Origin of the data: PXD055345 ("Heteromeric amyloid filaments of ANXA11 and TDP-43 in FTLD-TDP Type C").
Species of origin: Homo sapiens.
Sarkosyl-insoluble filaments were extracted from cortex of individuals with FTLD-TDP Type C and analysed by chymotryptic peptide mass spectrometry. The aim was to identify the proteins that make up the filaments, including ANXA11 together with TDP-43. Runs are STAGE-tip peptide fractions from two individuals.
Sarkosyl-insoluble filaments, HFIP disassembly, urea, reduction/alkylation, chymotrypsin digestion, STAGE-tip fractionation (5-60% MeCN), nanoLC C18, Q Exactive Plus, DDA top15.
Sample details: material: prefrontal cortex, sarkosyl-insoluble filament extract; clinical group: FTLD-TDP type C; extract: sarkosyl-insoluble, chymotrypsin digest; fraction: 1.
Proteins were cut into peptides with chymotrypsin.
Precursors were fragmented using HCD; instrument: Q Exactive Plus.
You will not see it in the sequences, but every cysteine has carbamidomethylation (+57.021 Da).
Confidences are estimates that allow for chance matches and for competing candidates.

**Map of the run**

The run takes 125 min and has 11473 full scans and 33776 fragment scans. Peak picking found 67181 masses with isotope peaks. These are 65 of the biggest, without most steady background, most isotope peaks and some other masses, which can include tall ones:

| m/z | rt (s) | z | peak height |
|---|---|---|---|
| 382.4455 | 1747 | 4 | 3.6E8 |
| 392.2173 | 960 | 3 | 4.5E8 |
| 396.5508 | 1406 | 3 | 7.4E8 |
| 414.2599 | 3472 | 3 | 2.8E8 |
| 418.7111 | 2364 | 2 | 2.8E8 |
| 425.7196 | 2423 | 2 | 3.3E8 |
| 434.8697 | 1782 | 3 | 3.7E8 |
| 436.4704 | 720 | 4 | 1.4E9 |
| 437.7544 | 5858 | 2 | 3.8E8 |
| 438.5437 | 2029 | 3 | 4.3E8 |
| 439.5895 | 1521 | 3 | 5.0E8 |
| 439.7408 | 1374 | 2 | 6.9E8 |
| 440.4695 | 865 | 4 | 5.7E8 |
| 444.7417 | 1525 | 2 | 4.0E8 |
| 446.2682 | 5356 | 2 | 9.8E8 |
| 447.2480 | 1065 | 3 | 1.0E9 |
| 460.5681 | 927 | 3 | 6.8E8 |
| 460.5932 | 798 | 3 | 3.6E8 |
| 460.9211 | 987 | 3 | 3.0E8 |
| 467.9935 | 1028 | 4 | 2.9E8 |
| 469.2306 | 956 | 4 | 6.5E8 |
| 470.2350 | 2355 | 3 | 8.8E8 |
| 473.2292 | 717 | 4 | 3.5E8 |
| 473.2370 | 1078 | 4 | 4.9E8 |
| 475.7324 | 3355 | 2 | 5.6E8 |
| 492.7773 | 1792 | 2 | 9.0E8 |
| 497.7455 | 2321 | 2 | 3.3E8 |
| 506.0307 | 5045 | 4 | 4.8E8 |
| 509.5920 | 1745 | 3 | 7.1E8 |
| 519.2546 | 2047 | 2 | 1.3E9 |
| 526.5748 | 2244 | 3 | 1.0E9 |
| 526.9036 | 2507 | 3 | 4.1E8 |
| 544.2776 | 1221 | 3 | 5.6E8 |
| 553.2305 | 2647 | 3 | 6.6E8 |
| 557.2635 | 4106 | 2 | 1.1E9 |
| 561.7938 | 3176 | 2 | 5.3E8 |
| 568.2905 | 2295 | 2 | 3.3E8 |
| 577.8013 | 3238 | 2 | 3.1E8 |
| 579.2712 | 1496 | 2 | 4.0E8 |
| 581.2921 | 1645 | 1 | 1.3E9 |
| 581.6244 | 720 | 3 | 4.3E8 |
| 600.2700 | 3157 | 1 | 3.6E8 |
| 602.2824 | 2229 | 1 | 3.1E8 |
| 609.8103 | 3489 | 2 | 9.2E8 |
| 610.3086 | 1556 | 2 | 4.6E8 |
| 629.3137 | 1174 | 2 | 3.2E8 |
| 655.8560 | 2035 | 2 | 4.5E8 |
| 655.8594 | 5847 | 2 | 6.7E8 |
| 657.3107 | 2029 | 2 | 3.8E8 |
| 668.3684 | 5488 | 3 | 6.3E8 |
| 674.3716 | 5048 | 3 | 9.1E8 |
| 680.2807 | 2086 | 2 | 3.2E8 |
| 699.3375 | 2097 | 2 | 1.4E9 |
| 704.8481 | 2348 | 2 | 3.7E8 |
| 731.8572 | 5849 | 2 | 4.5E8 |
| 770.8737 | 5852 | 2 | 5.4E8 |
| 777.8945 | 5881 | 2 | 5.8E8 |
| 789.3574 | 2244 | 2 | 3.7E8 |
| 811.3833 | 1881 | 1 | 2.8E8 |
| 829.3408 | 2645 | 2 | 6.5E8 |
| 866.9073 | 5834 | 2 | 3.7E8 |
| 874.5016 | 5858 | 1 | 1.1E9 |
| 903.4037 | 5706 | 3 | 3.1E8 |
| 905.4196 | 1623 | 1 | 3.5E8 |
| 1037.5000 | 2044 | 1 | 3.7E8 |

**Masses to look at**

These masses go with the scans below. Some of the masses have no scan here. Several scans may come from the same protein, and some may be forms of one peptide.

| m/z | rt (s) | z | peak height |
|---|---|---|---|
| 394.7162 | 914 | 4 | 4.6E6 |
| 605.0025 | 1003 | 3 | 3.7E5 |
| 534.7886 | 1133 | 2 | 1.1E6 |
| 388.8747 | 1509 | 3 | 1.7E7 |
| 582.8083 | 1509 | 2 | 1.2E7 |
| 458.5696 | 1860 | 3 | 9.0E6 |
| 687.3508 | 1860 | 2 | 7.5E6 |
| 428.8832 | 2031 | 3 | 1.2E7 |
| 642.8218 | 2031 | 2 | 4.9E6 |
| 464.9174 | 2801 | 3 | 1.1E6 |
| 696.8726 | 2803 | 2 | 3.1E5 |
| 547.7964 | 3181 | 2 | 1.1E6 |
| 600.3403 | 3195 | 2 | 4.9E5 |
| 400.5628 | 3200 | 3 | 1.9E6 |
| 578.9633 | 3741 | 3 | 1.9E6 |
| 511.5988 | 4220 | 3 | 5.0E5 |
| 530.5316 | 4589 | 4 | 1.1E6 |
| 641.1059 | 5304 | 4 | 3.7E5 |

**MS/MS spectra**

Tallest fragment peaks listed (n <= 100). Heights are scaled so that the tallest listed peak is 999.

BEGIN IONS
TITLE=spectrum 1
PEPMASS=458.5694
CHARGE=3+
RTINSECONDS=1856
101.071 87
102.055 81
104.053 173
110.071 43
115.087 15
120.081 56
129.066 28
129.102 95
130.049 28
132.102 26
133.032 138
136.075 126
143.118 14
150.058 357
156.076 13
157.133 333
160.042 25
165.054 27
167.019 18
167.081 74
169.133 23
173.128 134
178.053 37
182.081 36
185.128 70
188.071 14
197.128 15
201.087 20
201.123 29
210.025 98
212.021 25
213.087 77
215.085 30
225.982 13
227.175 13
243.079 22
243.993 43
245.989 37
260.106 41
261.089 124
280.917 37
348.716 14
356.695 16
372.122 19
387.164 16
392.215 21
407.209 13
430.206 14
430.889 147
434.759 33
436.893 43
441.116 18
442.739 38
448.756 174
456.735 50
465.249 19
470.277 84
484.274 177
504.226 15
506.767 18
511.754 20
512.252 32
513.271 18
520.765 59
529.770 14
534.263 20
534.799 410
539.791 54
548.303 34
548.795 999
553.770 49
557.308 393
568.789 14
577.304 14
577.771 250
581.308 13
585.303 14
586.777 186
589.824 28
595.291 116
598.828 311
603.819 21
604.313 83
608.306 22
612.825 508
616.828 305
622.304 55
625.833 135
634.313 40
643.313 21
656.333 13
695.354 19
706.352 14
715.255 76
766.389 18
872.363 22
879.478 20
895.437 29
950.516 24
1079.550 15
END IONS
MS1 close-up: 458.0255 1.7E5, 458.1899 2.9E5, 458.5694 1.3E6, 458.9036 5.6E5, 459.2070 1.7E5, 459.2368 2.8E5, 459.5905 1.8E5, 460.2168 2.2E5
Fragment matches: 150.058 y1, 595.291 y11 2+, 185.128 b2, 348.716 b7 2+, 448.756 b9 2+, 484.274 b10 2+, 548.795 b11 2+, 612.825 b12 2+, 260.106 y2-H2O, 261.089 y2-NH3, 586.777 y11-NH3 2+, 643.313 y12-NH3 2+, 879.478 b9-NH3, 950.516 b10-NH3, 1079.550 b11-NH3, 539.791 b11-H2O 2+, 603.819 b12-H2O 2+, 604.313 b12-NH3 2+, 157.133 a2, 129.066 GA internal, 201.087 AE internal, 101.071 immonium Q, 102.055 immonium E, 104.053 immonium M
Rank 1: AIGARARAEAEQM (99%)
Source protein: Flotillin-1 (FLOT1, O75955)

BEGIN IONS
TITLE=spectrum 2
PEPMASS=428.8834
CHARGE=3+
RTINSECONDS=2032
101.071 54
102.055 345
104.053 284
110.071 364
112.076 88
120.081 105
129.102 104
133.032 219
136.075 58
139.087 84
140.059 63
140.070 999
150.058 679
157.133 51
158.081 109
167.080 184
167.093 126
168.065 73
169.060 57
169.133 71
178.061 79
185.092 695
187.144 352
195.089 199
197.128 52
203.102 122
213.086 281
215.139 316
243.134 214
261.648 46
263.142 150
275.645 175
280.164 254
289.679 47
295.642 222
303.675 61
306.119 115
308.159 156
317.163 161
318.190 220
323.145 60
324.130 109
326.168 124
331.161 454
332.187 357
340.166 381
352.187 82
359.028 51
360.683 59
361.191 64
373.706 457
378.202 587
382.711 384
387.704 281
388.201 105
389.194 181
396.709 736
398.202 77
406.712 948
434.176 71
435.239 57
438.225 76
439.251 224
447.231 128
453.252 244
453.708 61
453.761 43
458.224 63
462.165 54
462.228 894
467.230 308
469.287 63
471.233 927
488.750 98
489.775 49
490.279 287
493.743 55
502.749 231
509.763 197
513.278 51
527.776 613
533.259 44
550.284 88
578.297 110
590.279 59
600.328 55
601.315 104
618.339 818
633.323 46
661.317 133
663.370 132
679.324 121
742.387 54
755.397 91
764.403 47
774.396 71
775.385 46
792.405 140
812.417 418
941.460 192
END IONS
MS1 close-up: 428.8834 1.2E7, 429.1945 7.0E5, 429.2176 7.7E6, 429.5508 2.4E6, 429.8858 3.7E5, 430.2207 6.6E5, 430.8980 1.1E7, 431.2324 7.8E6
Fragment matches: 150.058 y1, 263.142 y2, 490.279 y4, 618.339 y5, 755.397 y6, 378.202 y6 2+, 812.417 y7, 406.712 y7 2+, 941.460 y8, 471.233 y8 2+, 527.776 y9 2+, 352.187 y9 3+, 578.297 y10 2+, 601.315 y5-NH3, 398.202 y7-NH3 2+, 462.228 y8-H2O 2+, 213.086 b2-H2O, 326.168 b3-H2O, 467.230 b8-H2O 2+, 502.749 b9-H2O 2+, 102.055 a1, 203.102 a2, 187.144 TL-CO internal, 197.128 TL-H2O internal, 215.139 TL internal, 243.134 LE internal, 306.119 EGH-H2O internal, 323.145 GHQ internal, 324.130 EGH internal, 469.287 QRAI internal, 101.071 immonium Q, 104.053 immonium M, 110.071 immonium H
Rank 1: ETLEGHQRAIM (99%)
Source protein: Flotillin-1 (FLOT1, O75955)

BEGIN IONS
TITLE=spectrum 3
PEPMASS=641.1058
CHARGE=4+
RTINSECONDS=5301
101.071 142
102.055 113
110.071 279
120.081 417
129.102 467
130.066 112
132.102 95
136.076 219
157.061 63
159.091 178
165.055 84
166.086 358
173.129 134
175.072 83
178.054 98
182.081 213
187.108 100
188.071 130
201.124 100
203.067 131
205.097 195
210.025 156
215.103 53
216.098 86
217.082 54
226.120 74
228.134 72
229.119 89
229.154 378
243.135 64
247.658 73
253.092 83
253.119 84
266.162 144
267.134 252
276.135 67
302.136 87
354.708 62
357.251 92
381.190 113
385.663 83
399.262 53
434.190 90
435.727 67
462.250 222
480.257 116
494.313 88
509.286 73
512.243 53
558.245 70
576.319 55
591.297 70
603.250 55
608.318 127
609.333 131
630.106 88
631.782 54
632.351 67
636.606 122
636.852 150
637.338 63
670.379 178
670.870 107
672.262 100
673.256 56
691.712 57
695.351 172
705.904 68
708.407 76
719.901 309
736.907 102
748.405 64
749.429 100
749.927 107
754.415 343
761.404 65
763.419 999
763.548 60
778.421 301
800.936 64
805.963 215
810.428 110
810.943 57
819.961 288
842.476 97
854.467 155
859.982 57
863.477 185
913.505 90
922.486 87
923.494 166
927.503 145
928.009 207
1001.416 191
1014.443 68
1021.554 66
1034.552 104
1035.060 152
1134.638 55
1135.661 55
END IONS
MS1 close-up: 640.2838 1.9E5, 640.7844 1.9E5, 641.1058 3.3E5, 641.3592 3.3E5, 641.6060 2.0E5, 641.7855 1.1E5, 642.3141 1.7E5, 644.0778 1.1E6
Fragment matches: 132.102 y1, 229.154 y2, 357.251 y3, 494.313 y4, 247.658 y4 2+, 609.333 y5, 708.407 y6, 354.708 y6 2+, 923.494 y8, 462.250 y8 2+, 670.379 b12 2+, 719.901 b13 2+, 763.419 b14 2+, 509.286 b14 3+, 819.961 b15 2+, 863.477 b16 2+, 927.503 b17 2+, 1034.552 b19 2+, 778.421 b21 3+, 754.415 b14-H2O 2+, 810.943 b15-H2O 2+, 854.467 b16-H2O 2+, 636.606 precursor-H2O 4+, 636.852 precursor-NH3 4+, 381.190 N(deam)HK internal, 480.257 VN(deam)HK internal, 101.071 immonium Q, 102.055 immonium E, 110.071 immonium H, 928.009 b17 2+ iso1, 1035.060 b19 2+ iso1
Rank 1: TRLPESVERLTGVSISQVN(deam)HKPL (98%)
Source protein: Flotillin-1 (FLOT1, O75955)

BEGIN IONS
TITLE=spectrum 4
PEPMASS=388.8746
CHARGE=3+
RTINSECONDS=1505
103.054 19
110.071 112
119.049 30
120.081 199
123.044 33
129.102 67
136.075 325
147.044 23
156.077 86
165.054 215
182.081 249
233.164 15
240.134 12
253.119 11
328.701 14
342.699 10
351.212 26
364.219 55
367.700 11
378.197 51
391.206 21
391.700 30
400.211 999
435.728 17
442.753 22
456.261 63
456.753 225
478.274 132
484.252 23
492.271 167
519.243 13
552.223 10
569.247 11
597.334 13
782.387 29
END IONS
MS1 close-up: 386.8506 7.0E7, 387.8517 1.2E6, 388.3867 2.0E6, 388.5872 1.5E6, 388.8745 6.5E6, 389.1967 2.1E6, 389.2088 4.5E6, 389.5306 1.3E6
Fragment matches: 182.081 y1, 253.119 y2, 342.699 b6 2+, 400.211 b7 2+, 456.753 b8 2+, 492.271 b9 2+, 782.387 b7-NH3, 391.206 b7-H2O 2+, 391.700 b7-NH3 2+, 136.075 immonium Y
Rank 1: TRRAQADLAY (90%)
Source protein: Flotillin-1 (FLOT1, O75955)

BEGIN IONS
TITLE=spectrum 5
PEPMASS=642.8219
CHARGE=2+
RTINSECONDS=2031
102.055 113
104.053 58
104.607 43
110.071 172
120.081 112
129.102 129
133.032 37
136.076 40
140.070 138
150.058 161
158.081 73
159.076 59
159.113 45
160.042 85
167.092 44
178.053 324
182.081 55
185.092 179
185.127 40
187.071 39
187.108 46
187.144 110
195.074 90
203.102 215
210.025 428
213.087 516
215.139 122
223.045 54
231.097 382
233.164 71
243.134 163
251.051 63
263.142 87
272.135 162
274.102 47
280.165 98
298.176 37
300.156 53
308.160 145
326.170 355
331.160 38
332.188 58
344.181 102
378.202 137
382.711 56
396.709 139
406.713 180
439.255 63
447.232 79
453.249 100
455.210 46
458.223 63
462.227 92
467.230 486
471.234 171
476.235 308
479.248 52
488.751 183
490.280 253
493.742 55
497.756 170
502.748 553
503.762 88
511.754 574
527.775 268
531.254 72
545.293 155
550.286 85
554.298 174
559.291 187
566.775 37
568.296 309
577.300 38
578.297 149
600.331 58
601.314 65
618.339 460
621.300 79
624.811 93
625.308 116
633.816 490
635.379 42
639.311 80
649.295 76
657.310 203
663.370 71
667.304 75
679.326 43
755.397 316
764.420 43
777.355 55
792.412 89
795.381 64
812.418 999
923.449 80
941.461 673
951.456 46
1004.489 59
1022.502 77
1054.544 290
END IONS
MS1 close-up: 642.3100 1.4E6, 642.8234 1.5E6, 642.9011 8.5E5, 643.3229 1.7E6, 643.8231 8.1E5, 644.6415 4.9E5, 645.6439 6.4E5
Same neutral mass as scan 2, in a different charge state and at about the same time. The peaks in common include that scan's y6, y6 2+, y7, y7 2+, y8, y8 2+, y9 2+ and y10 2+.
Fragment matches: 150.058 y1, 263.142 y2, 490.280 y4, 618.339 y5, 755.397 y6, 378.202 y6 2+, 812.418 y7, 406.713 y7 2+, 941.461 y8, 471.234 y8 2+, 1054.544 y9, 527.775 y9 2+, 578.297 y10 2+, 231.097 b2, 344.181 b3, 667.304 b6, 951.456 b8, 476.235 b8 2+, 1022.502 b9, 511.754 b9 2+, 568.296 b10 2+, 601.314 y5-NH3, 923.449 y8-H2O, 462.227 y8-H2O 2+, 213.087 b2-H2O, 326.170 b3-H2O, 455.210 b4-H2O, 649.295 b6-H2O, 777.355 b7-H2O, 467.230 b8-H2O 2+, 1004.489 b9-H2O, 502.748 b9-H2O 2+, 559.291 b10-H2O 2+, 102.055 a1, 203.102 a2, 639.311 a6, 633.816 precursor-H2O 2+, 159.076 EG-CO internal, 185.127 AI internal, 187.071 EG internal, 187.144 TL-CO internal, 215.139 TL internal, 243.134 LE internal, 300.156 LEG internal, 479.248 GHQR internal, 104.053 immonium M, 110.071 immonium H
Rank 1: ETLEGHQRAIM (99%)
Source protein: Flotillin-1 (FLOT1, O75955)

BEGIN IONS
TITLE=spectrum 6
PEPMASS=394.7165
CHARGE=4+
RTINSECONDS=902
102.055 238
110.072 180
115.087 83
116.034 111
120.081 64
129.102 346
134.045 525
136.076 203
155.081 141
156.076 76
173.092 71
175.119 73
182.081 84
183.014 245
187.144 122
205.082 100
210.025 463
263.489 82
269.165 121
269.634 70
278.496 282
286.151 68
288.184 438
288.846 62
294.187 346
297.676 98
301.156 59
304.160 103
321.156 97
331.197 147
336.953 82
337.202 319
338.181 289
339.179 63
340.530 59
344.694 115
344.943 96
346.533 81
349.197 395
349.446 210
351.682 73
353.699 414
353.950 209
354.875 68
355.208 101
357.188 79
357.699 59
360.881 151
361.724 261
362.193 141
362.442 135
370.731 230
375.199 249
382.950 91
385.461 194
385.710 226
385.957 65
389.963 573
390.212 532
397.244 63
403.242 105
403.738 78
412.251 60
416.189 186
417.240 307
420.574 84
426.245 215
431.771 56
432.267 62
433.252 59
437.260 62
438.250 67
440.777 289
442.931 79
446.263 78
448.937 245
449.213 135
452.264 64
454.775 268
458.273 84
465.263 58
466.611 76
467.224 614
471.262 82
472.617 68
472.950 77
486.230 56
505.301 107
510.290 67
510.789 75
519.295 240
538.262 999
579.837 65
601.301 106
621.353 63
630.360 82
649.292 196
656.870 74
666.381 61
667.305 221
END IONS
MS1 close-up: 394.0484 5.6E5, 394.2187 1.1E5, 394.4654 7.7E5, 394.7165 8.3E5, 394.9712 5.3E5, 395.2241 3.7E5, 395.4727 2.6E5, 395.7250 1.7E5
Fragment matches: 182.081 y1, 338.181 y2, 467.224 y3, 538.262 y4, 269.634 y4 2+, 667.305 y5, 357.188 b3, 370.731 b6 2+, 454.775 b8 2+, 519.295 b9 2+, 346.533 b9 3+, 465.263 b12 3+, 321.156 y2-NH3, 449.213 y3-H2O, 649.292 y5-H2O, 339.179 b3-H2O, 438.250 b4-H2O, 297.676 b5-H2O 2+, 361.724 b6-H2O 2+, 446.263 b8-NH3 2+, 510.290 b9-H2O 2+, 102.055 a1, 173.092 a2, 389.963 precursor-H2O 4+, 390.212 precursor-NH3 4+, 486.230 EAER internal, 136.076 immonium Y, 510.789 b9-H2O 2+ iso1
Rank 1: EARVRKPAEAERY picked at isotope +1 (99%)
Source protein: Flotillin-1 (FLOT1, O75955)

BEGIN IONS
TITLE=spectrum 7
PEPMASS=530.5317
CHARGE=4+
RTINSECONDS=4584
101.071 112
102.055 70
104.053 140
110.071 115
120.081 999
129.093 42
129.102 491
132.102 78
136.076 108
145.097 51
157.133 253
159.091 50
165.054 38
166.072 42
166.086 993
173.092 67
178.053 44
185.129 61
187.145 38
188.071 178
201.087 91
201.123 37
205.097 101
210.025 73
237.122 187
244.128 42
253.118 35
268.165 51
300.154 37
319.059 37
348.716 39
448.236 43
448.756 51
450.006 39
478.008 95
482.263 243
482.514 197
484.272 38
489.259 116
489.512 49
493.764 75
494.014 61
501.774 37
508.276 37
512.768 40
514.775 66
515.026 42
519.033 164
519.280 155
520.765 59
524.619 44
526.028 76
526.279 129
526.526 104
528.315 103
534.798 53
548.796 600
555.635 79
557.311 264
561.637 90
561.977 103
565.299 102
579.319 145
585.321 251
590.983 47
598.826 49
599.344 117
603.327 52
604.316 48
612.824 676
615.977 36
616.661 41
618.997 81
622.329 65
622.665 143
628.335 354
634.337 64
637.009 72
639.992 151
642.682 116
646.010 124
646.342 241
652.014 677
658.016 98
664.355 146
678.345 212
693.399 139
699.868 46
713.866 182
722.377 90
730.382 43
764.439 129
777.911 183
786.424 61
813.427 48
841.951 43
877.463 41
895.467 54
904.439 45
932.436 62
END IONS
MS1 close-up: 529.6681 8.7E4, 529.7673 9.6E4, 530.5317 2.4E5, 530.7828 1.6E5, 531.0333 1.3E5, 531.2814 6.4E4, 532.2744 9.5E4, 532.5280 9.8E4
Compared with scan 1, the neutral mass is about 745.41 Da heavier. Recurring here: scan 1's b2, b7 2+, b9 2+, b10 2+, b11 2+ and b12 2+. Shifted by that mass: scan 1's y1 to 895.467 (y8 here).
Fragment matches: 166.086 y1, 237.122 y2, 565.299 y5, 693.399 y6, 764.439 y7, 895.467 y8, 448.236 y8 2+, 512.768 y19 4+, 185.129 b2, 348.716 b7 2+, 448.756 b9 2+, 484.272 b10 2+, 548.796 b11 2+, 612.824 b12 2+, 678.345 b13 2+, 713.866 b14 2+, 777.911 b15 2+, 841.951 b16 2+, 561.637 b16 3+, 585.321 b17 3+, 628.335 b18 3+, 652.014 b19 3+, 604.316 b12-NH3 2+, 157.133 a2, 526.028 precursor-H2O 4+, 526.279 precursor-NH3 4+, 173.092 AE-CO internal, 201.087 AE internal, 101.071 immonium Q, 102.055 immonium E, 104.053 immonium M, 120.081 immonium F, 526.526 precursor-NH3 4+ iso1, 561.977 b16 3+ iso1
Rank 1: AIGARARAEAEQMAKKAEAF (99%)
Source protein: Flotillin-1 (FLOT1, O75955)

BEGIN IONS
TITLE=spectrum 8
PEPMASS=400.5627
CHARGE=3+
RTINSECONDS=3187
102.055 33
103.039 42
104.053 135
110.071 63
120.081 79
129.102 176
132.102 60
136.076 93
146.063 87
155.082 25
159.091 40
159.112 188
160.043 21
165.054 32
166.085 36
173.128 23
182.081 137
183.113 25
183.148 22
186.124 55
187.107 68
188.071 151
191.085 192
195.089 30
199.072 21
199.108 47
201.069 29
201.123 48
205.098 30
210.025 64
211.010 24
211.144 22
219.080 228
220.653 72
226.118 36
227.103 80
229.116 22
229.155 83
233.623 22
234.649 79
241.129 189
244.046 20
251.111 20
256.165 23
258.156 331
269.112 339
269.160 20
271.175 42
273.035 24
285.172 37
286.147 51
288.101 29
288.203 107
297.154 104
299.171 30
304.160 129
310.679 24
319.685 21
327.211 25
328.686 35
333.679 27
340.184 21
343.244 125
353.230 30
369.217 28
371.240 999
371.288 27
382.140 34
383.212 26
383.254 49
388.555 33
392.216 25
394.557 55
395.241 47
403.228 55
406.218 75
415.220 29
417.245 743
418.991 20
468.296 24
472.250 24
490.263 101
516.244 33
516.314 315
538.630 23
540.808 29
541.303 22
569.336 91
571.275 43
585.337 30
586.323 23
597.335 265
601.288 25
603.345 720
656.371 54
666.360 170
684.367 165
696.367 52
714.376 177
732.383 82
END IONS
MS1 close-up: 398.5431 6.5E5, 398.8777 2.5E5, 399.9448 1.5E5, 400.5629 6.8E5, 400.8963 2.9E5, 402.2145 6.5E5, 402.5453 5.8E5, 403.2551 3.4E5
Fragment matches: 132.102 y1, 288.203 y2, 417.245 y3, 516.314 y4, 603.345 y5, 732.383 y6, 415.220 y7 2+, 258.156 b2, 371.240 b3, 186.124 b3 2+, 468.296 b4, 234.649 b4 2+, 597.335 b5, 299.171 b5 2+, 684.367 b6, 271.175 y2-NH3, 585.337 y5-H2O, 586.323 y5-NH3, 714.376 y6-H2O, 406.218 y7-H2O 2+, 540.808 y9-H2O 2+, 541.303 y9-NH3 2+, 241.129 b2-NH3, 353.230 b3-H2O, 666.360 b6-H2O, 333.679 b6-H2O 2+, 383.212 b7-H2O 2+, 343.244 a3, 656.371 a6, 394.557 precursor-H2O 3+, 159.112 SV-CO internal, 183.148 LP-CO internal, 187.107 SV internal, 199.108 PE-CO internal, 211.144 LP internal, 227.103 PE internal, 340.184 LPE internal, 472.250 SVER internal, 102.055 immonium E
Rank 1: TRLPESVERL (99%)
Source protein: Flotillin-1 (FLOT1, O75955)

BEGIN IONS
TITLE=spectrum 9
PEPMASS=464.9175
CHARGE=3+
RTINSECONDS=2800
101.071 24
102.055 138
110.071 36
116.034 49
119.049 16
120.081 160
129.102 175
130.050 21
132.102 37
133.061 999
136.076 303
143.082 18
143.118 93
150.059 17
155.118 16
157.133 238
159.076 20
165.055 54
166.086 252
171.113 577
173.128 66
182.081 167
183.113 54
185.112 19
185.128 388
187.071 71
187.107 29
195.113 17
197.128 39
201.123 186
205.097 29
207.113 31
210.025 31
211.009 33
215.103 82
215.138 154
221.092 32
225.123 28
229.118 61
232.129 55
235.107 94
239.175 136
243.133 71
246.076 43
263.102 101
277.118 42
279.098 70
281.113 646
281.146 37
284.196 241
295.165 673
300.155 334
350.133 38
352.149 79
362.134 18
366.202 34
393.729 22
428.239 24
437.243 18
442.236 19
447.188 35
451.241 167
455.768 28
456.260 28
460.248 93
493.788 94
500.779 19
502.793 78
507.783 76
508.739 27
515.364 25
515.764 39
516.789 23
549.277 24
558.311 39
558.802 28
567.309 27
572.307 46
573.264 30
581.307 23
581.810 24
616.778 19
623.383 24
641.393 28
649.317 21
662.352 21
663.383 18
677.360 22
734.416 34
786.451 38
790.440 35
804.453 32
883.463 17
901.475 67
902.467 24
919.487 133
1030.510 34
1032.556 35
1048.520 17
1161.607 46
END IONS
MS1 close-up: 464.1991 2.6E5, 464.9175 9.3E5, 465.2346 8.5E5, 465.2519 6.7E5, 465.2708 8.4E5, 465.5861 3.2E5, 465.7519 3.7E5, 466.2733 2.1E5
Fragment matches: 133.061 y1, 232.129 y2, 243.133 b2, 641.393 b6, 804.453 b7, 919.487 b8, 460.248 b8 2+, 1032.556 b9, 516.789 b9 2+, 1161.607 b10, 581.307 b10 2+, 116.034 y1-NH3, 215.103 y2-NH3, 225.123 b2-H2O, 623.383 b6-H2O, 786.451 b7-H2O, 393.729 b7-H2O 2+, 901.475 b8-H2O, 902.467 b8-NH3, 451.241 b8-H2O 2+, 507.783 b9-H2O 2+, 572.307 b10-H2O 2+, 102.055 a1, 215.138 a2, 350.133 AYD internal, 136.076 immonium Y, 581.810 b10 2+ iso1
Rank 1: ELKKAAYDIEVN (99%)
Source protein: Flotillin-1 (FLOT1, O75955)

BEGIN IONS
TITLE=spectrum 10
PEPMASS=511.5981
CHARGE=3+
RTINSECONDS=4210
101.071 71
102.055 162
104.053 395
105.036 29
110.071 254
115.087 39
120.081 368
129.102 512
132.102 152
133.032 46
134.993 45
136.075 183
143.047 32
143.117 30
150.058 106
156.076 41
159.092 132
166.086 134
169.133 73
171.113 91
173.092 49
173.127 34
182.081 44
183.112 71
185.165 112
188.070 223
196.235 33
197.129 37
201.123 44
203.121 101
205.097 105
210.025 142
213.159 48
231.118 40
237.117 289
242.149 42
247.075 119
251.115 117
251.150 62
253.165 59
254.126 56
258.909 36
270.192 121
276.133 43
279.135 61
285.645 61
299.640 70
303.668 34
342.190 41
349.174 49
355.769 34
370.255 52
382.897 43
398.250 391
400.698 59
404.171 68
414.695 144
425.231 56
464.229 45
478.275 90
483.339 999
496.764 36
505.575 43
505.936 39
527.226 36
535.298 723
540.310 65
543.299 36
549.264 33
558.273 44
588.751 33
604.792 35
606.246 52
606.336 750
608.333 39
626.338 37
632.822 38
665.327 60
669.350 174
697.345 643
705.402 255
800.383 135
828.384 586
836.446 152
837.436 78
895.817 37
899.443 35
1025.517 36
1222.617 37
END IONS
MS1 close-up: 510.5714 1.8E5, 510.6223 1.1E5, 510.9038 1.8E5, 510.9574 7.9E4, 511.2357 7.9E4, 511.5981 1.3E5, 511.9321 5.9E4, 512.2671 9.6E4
Fragment matches: 166.086 y1, 478.275 y4, 535.298 y5, 606.336 y6, 303.668 y6 2+, 705.402 y7, 836.446 y8, 404.171 b3, 251.115 b4 2+, 299.640 b5 2+, 697.345 b6, 349.174 b6 2+, 828.384 b7, 414.695 b7 2+, 464.229 b8 2+, 669.350 a6, 800.383 a7, 143.117 VA-CO internal, 169.133 PV-CO internal, 171.113 VA internal, 197.129 PV internal, 342.190 AGGR internal, 104.053 immonium M, 120.081 immonium F
Rank 1: CRSPPVMVAGGRVF (99%)
Source protein: Flotillin-1 (FLOT1, O75955)

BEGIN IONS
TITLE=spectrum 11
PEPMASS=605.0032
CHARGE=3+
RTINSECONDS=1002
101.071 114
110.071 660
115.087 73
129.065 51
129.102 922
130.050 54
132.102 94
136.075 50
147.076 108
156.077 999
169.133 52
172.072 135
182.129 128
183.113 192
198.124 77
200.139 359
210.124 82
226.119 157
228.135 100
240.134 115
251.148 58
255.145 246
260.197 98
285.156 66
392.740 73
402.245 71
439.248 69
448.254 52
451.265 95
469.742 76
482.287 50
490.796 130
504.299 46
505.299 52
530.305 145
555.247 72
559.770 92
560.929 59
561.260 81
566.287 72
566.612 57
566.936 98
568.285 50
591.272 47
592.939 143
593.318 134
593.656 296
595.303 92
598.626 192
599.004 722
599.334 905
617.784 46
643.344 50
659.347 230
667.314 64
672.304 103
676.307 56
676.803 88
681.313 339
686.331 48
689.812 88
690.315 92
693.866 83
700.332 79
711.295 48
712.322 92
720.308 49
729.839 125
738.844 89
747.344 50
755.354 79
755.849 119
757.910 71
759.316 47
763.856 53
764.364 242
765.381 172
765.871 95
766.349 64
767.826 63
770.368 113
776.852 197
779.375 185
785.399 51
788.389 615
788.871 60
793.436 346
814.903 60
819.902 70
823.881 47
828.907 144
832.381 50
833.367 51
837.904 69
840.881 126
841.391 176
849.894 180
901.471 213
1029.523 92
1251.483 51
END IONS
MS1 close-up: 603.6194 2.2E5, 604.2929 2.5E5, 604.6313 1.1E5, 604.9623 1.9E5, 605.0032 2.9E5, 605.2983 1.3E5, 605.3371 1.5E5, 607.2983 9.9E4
Fragment matches: 147.076 y1, 402.245 y3, 530.305 y4, 659.347 y5, 788.389 y6, 901.471 y7, 1029.523 y8, 643.344 y10 2+, 693.866 y11 2+, 757.910 y12 2+, 793.436 y13 2+, 228.135 b2, 392.740 b7 2+, 129.065 y1-H2O, 130.050 y1-NH3, 210.124 b2-H2O, 448.254 b8-NH3 2+, 504.299 b9-H2O 2+, 101.071 a1, 200.139 a2, 599.004 precursor-H2O 3+, 599.334 precursor-NH3 3+
Rank 1: QVAKTKQQIEEQRVQ (99%)
Source protein: Flotillin-1 (FLOT1, O75955)

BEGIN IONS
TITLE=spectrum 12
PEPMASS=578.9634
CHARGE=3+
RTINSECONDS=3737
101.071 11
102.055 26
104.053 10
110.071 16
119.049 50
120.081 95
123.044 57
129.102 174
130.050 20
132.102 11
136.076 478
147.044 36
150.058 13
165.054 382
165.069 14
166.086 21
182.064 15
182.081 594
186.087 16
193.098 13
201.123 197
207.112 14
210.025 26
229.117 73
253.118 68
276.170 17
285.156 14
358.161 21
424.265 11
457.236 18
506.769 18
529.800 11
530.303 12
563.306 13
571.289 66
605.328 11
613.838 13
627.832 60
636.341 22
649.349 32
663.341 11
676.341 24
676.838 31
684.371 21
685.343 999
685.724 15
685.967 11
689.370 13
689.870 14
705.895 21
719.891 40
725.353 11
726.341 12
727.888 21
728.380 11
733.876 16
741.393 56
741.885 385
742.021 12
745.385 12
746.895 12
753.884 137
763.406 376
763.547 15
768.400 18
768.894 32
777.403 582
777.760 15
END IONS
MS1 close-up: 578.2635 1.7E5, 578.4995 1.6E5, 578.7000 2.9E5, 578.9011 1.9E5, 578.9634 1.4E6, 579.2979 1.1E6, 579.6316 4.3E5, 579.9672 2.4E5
Compared with scan 4, the neutral mass is about 570.27 Da heavier. The peaks in common include that scan's y1 and y2. Shifted by that mass, divided by the ion's charge: that scan's b6 2+ to 627.832 (b11 2+ here), b7 2+ to 685.343 (b12 2+ here), b8 2+ to 741.885 (b13 2+ here), b9 2+ to 777.403 (b14 2+ here).
Fragment matches: 182.081 y1, 253.118 y2, 689.370 y12 2+, 753.884 y13 2+, 229.117 b2, 358.161 b3, 627.832 b11 2+, 685.343 b12 2+, 741.885 b13 2+, 777.403 b14 2+, 676.341 b12-H2O 2+, 768.400 b14-H2O 2+, 768.894 b14-NH3 2+, 201.123 a2, 101.071 immonium Q, 102.055 immonium E, 136.076 immonium Y, 676.838 b12-H2O 2+ iso1, 689.870 y12 2+ iso1
Rank 1: DIEVNTRRAQADLAY (99%)
Source protein: Flotillin-1 (FLOT1, O75955)

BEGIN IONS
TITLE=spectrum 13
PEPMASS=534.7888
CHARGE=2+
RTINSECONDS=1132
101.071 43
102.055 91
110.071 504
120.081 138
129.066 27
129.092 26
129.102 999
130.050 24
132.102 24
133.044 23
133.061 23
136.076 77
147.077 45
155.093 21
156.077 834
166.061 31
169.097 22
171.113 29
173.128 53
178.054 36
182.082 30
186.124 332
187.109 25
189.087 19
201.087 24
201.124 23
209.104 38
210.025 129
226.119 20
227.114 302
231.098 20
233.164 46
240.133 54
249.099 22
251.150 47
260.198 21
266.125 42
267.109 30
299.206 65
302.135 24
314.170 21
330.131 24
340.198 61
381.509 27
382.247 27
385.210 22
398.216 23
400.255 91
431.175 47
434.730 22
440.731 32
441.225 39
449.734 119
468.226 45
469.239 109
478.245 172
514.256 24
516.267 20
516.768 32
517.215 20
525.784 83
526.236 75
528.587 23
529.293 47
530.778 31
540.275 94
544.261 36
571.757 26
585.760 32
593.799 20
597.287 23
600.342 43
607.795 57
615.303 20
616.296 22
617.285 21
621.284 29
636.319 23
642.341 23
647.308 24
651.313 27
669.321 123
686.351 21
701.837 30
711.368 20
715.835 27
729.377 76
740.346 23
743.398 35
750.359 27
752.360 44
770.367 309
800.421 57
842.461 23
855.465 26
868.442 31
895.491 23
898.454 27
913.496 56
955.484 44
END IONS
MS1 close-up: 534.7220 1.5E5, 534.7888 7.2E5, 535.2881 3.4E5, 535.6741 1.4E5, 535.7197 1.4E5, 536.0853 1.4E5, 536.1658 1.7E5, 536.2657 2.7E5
Fragment matches: 156.077 y1, 227.114 y2, 340.198 y3, 469.239 y4, 540.275 y5, 669.321 y6, 770.367 y7, 898.454 y8, 449.734 y8 2+, 955.484 y9, 478.245 y9 2+, 171.113 b2, 299.206 b3, 400.255 b4, 529.293 b5, 600.342 b6, 729.377 b7, 842.461 b8, 913.496 b9, 209.104 y2-H2O, 651.313 y6-H2O, 752.360 y7-H2O, 440.731 y8-H2O 2+, 441.225 y8-NH3 2+, 382.247 b4-H2O, 711.368 b7-H2O, 895.491 b9-H2O, 525.784 precursor-H2O 2+, 186.124 GK internal, 201.087 EA internal, 231.098 TE internal, 302.135 TEA internal, 314.170 AEI internal, 330.131 EAE internal, 385.210 AEIA internal, 431.175 TEAE internal, 102.055 immonium E, 110.071 immonium H
Rank 1: LGKTEAEIAH (99%)
Source protein: Flotillin-1 (FLOT1, O75955)

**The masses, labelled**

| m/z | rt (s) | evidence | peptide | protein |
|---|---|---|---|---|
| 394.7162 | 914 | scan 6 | EARVRKPAEAERY picked at isotope +1 | FLOT1 |
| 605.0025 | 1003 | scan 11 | QVAKTKQQIEEQRVQ | FLOT1 |
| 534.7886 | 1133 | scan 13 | LGKTEAEIAH | FLOT1 |
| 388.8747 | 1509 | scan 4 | TRRAQADLAY | FLOT1 |
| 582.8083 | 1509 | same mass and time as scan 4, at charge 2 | TRRAQADLAY | FLOT1 |
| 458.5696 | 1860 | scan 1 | AIGARARAEAEQM | FLOT1 |
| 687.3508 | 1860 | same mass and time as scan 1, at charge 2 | AIGARARAEAEQM | FLOT1 |
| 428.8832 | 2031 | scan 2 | ETLEGHQRAIM | FLOT1 |
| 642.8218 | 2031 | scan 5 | ETLEGHQRAIM | FLOT1 |
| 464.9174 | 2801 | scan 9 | ELKKAAYDIEVN | FLOT1 |
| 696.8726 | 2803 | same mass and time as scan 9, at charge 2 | ELKKAAYDIEVN | FLOT1 |
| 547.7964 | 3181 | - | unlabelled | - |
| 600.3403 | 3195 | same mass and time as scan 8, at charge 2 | TRLPESVERL | FLOT1 |
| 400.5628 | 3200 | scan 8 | TRLPESVERL | FLOT1 |
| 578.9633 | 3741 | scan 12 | DIEVNTRRAQADLAY | FLOT1 |
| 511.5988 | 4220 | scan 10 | CRSPPVMVAGGRVF | FLOT1 |
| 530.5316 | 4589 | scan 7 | AIGARARAEAEQMAKKAEAF | FLOT1 |
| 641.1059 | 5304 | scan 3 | TRLPESVERLTGVSISQVN(deam)HKPL | FLOT1 |

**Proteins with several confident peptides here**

- Scans 1, 2, 3, 4, 5, 6, 7, 8, 9, 10, 11, 12 and 13: 12 peptides of Flotillin-1 (FLOT1, O75955). These scans cover residues 17-30, 89-98, 102-112, 217-238, 241-255, 280-292, 326-345 and 402-424 of its 427 residues.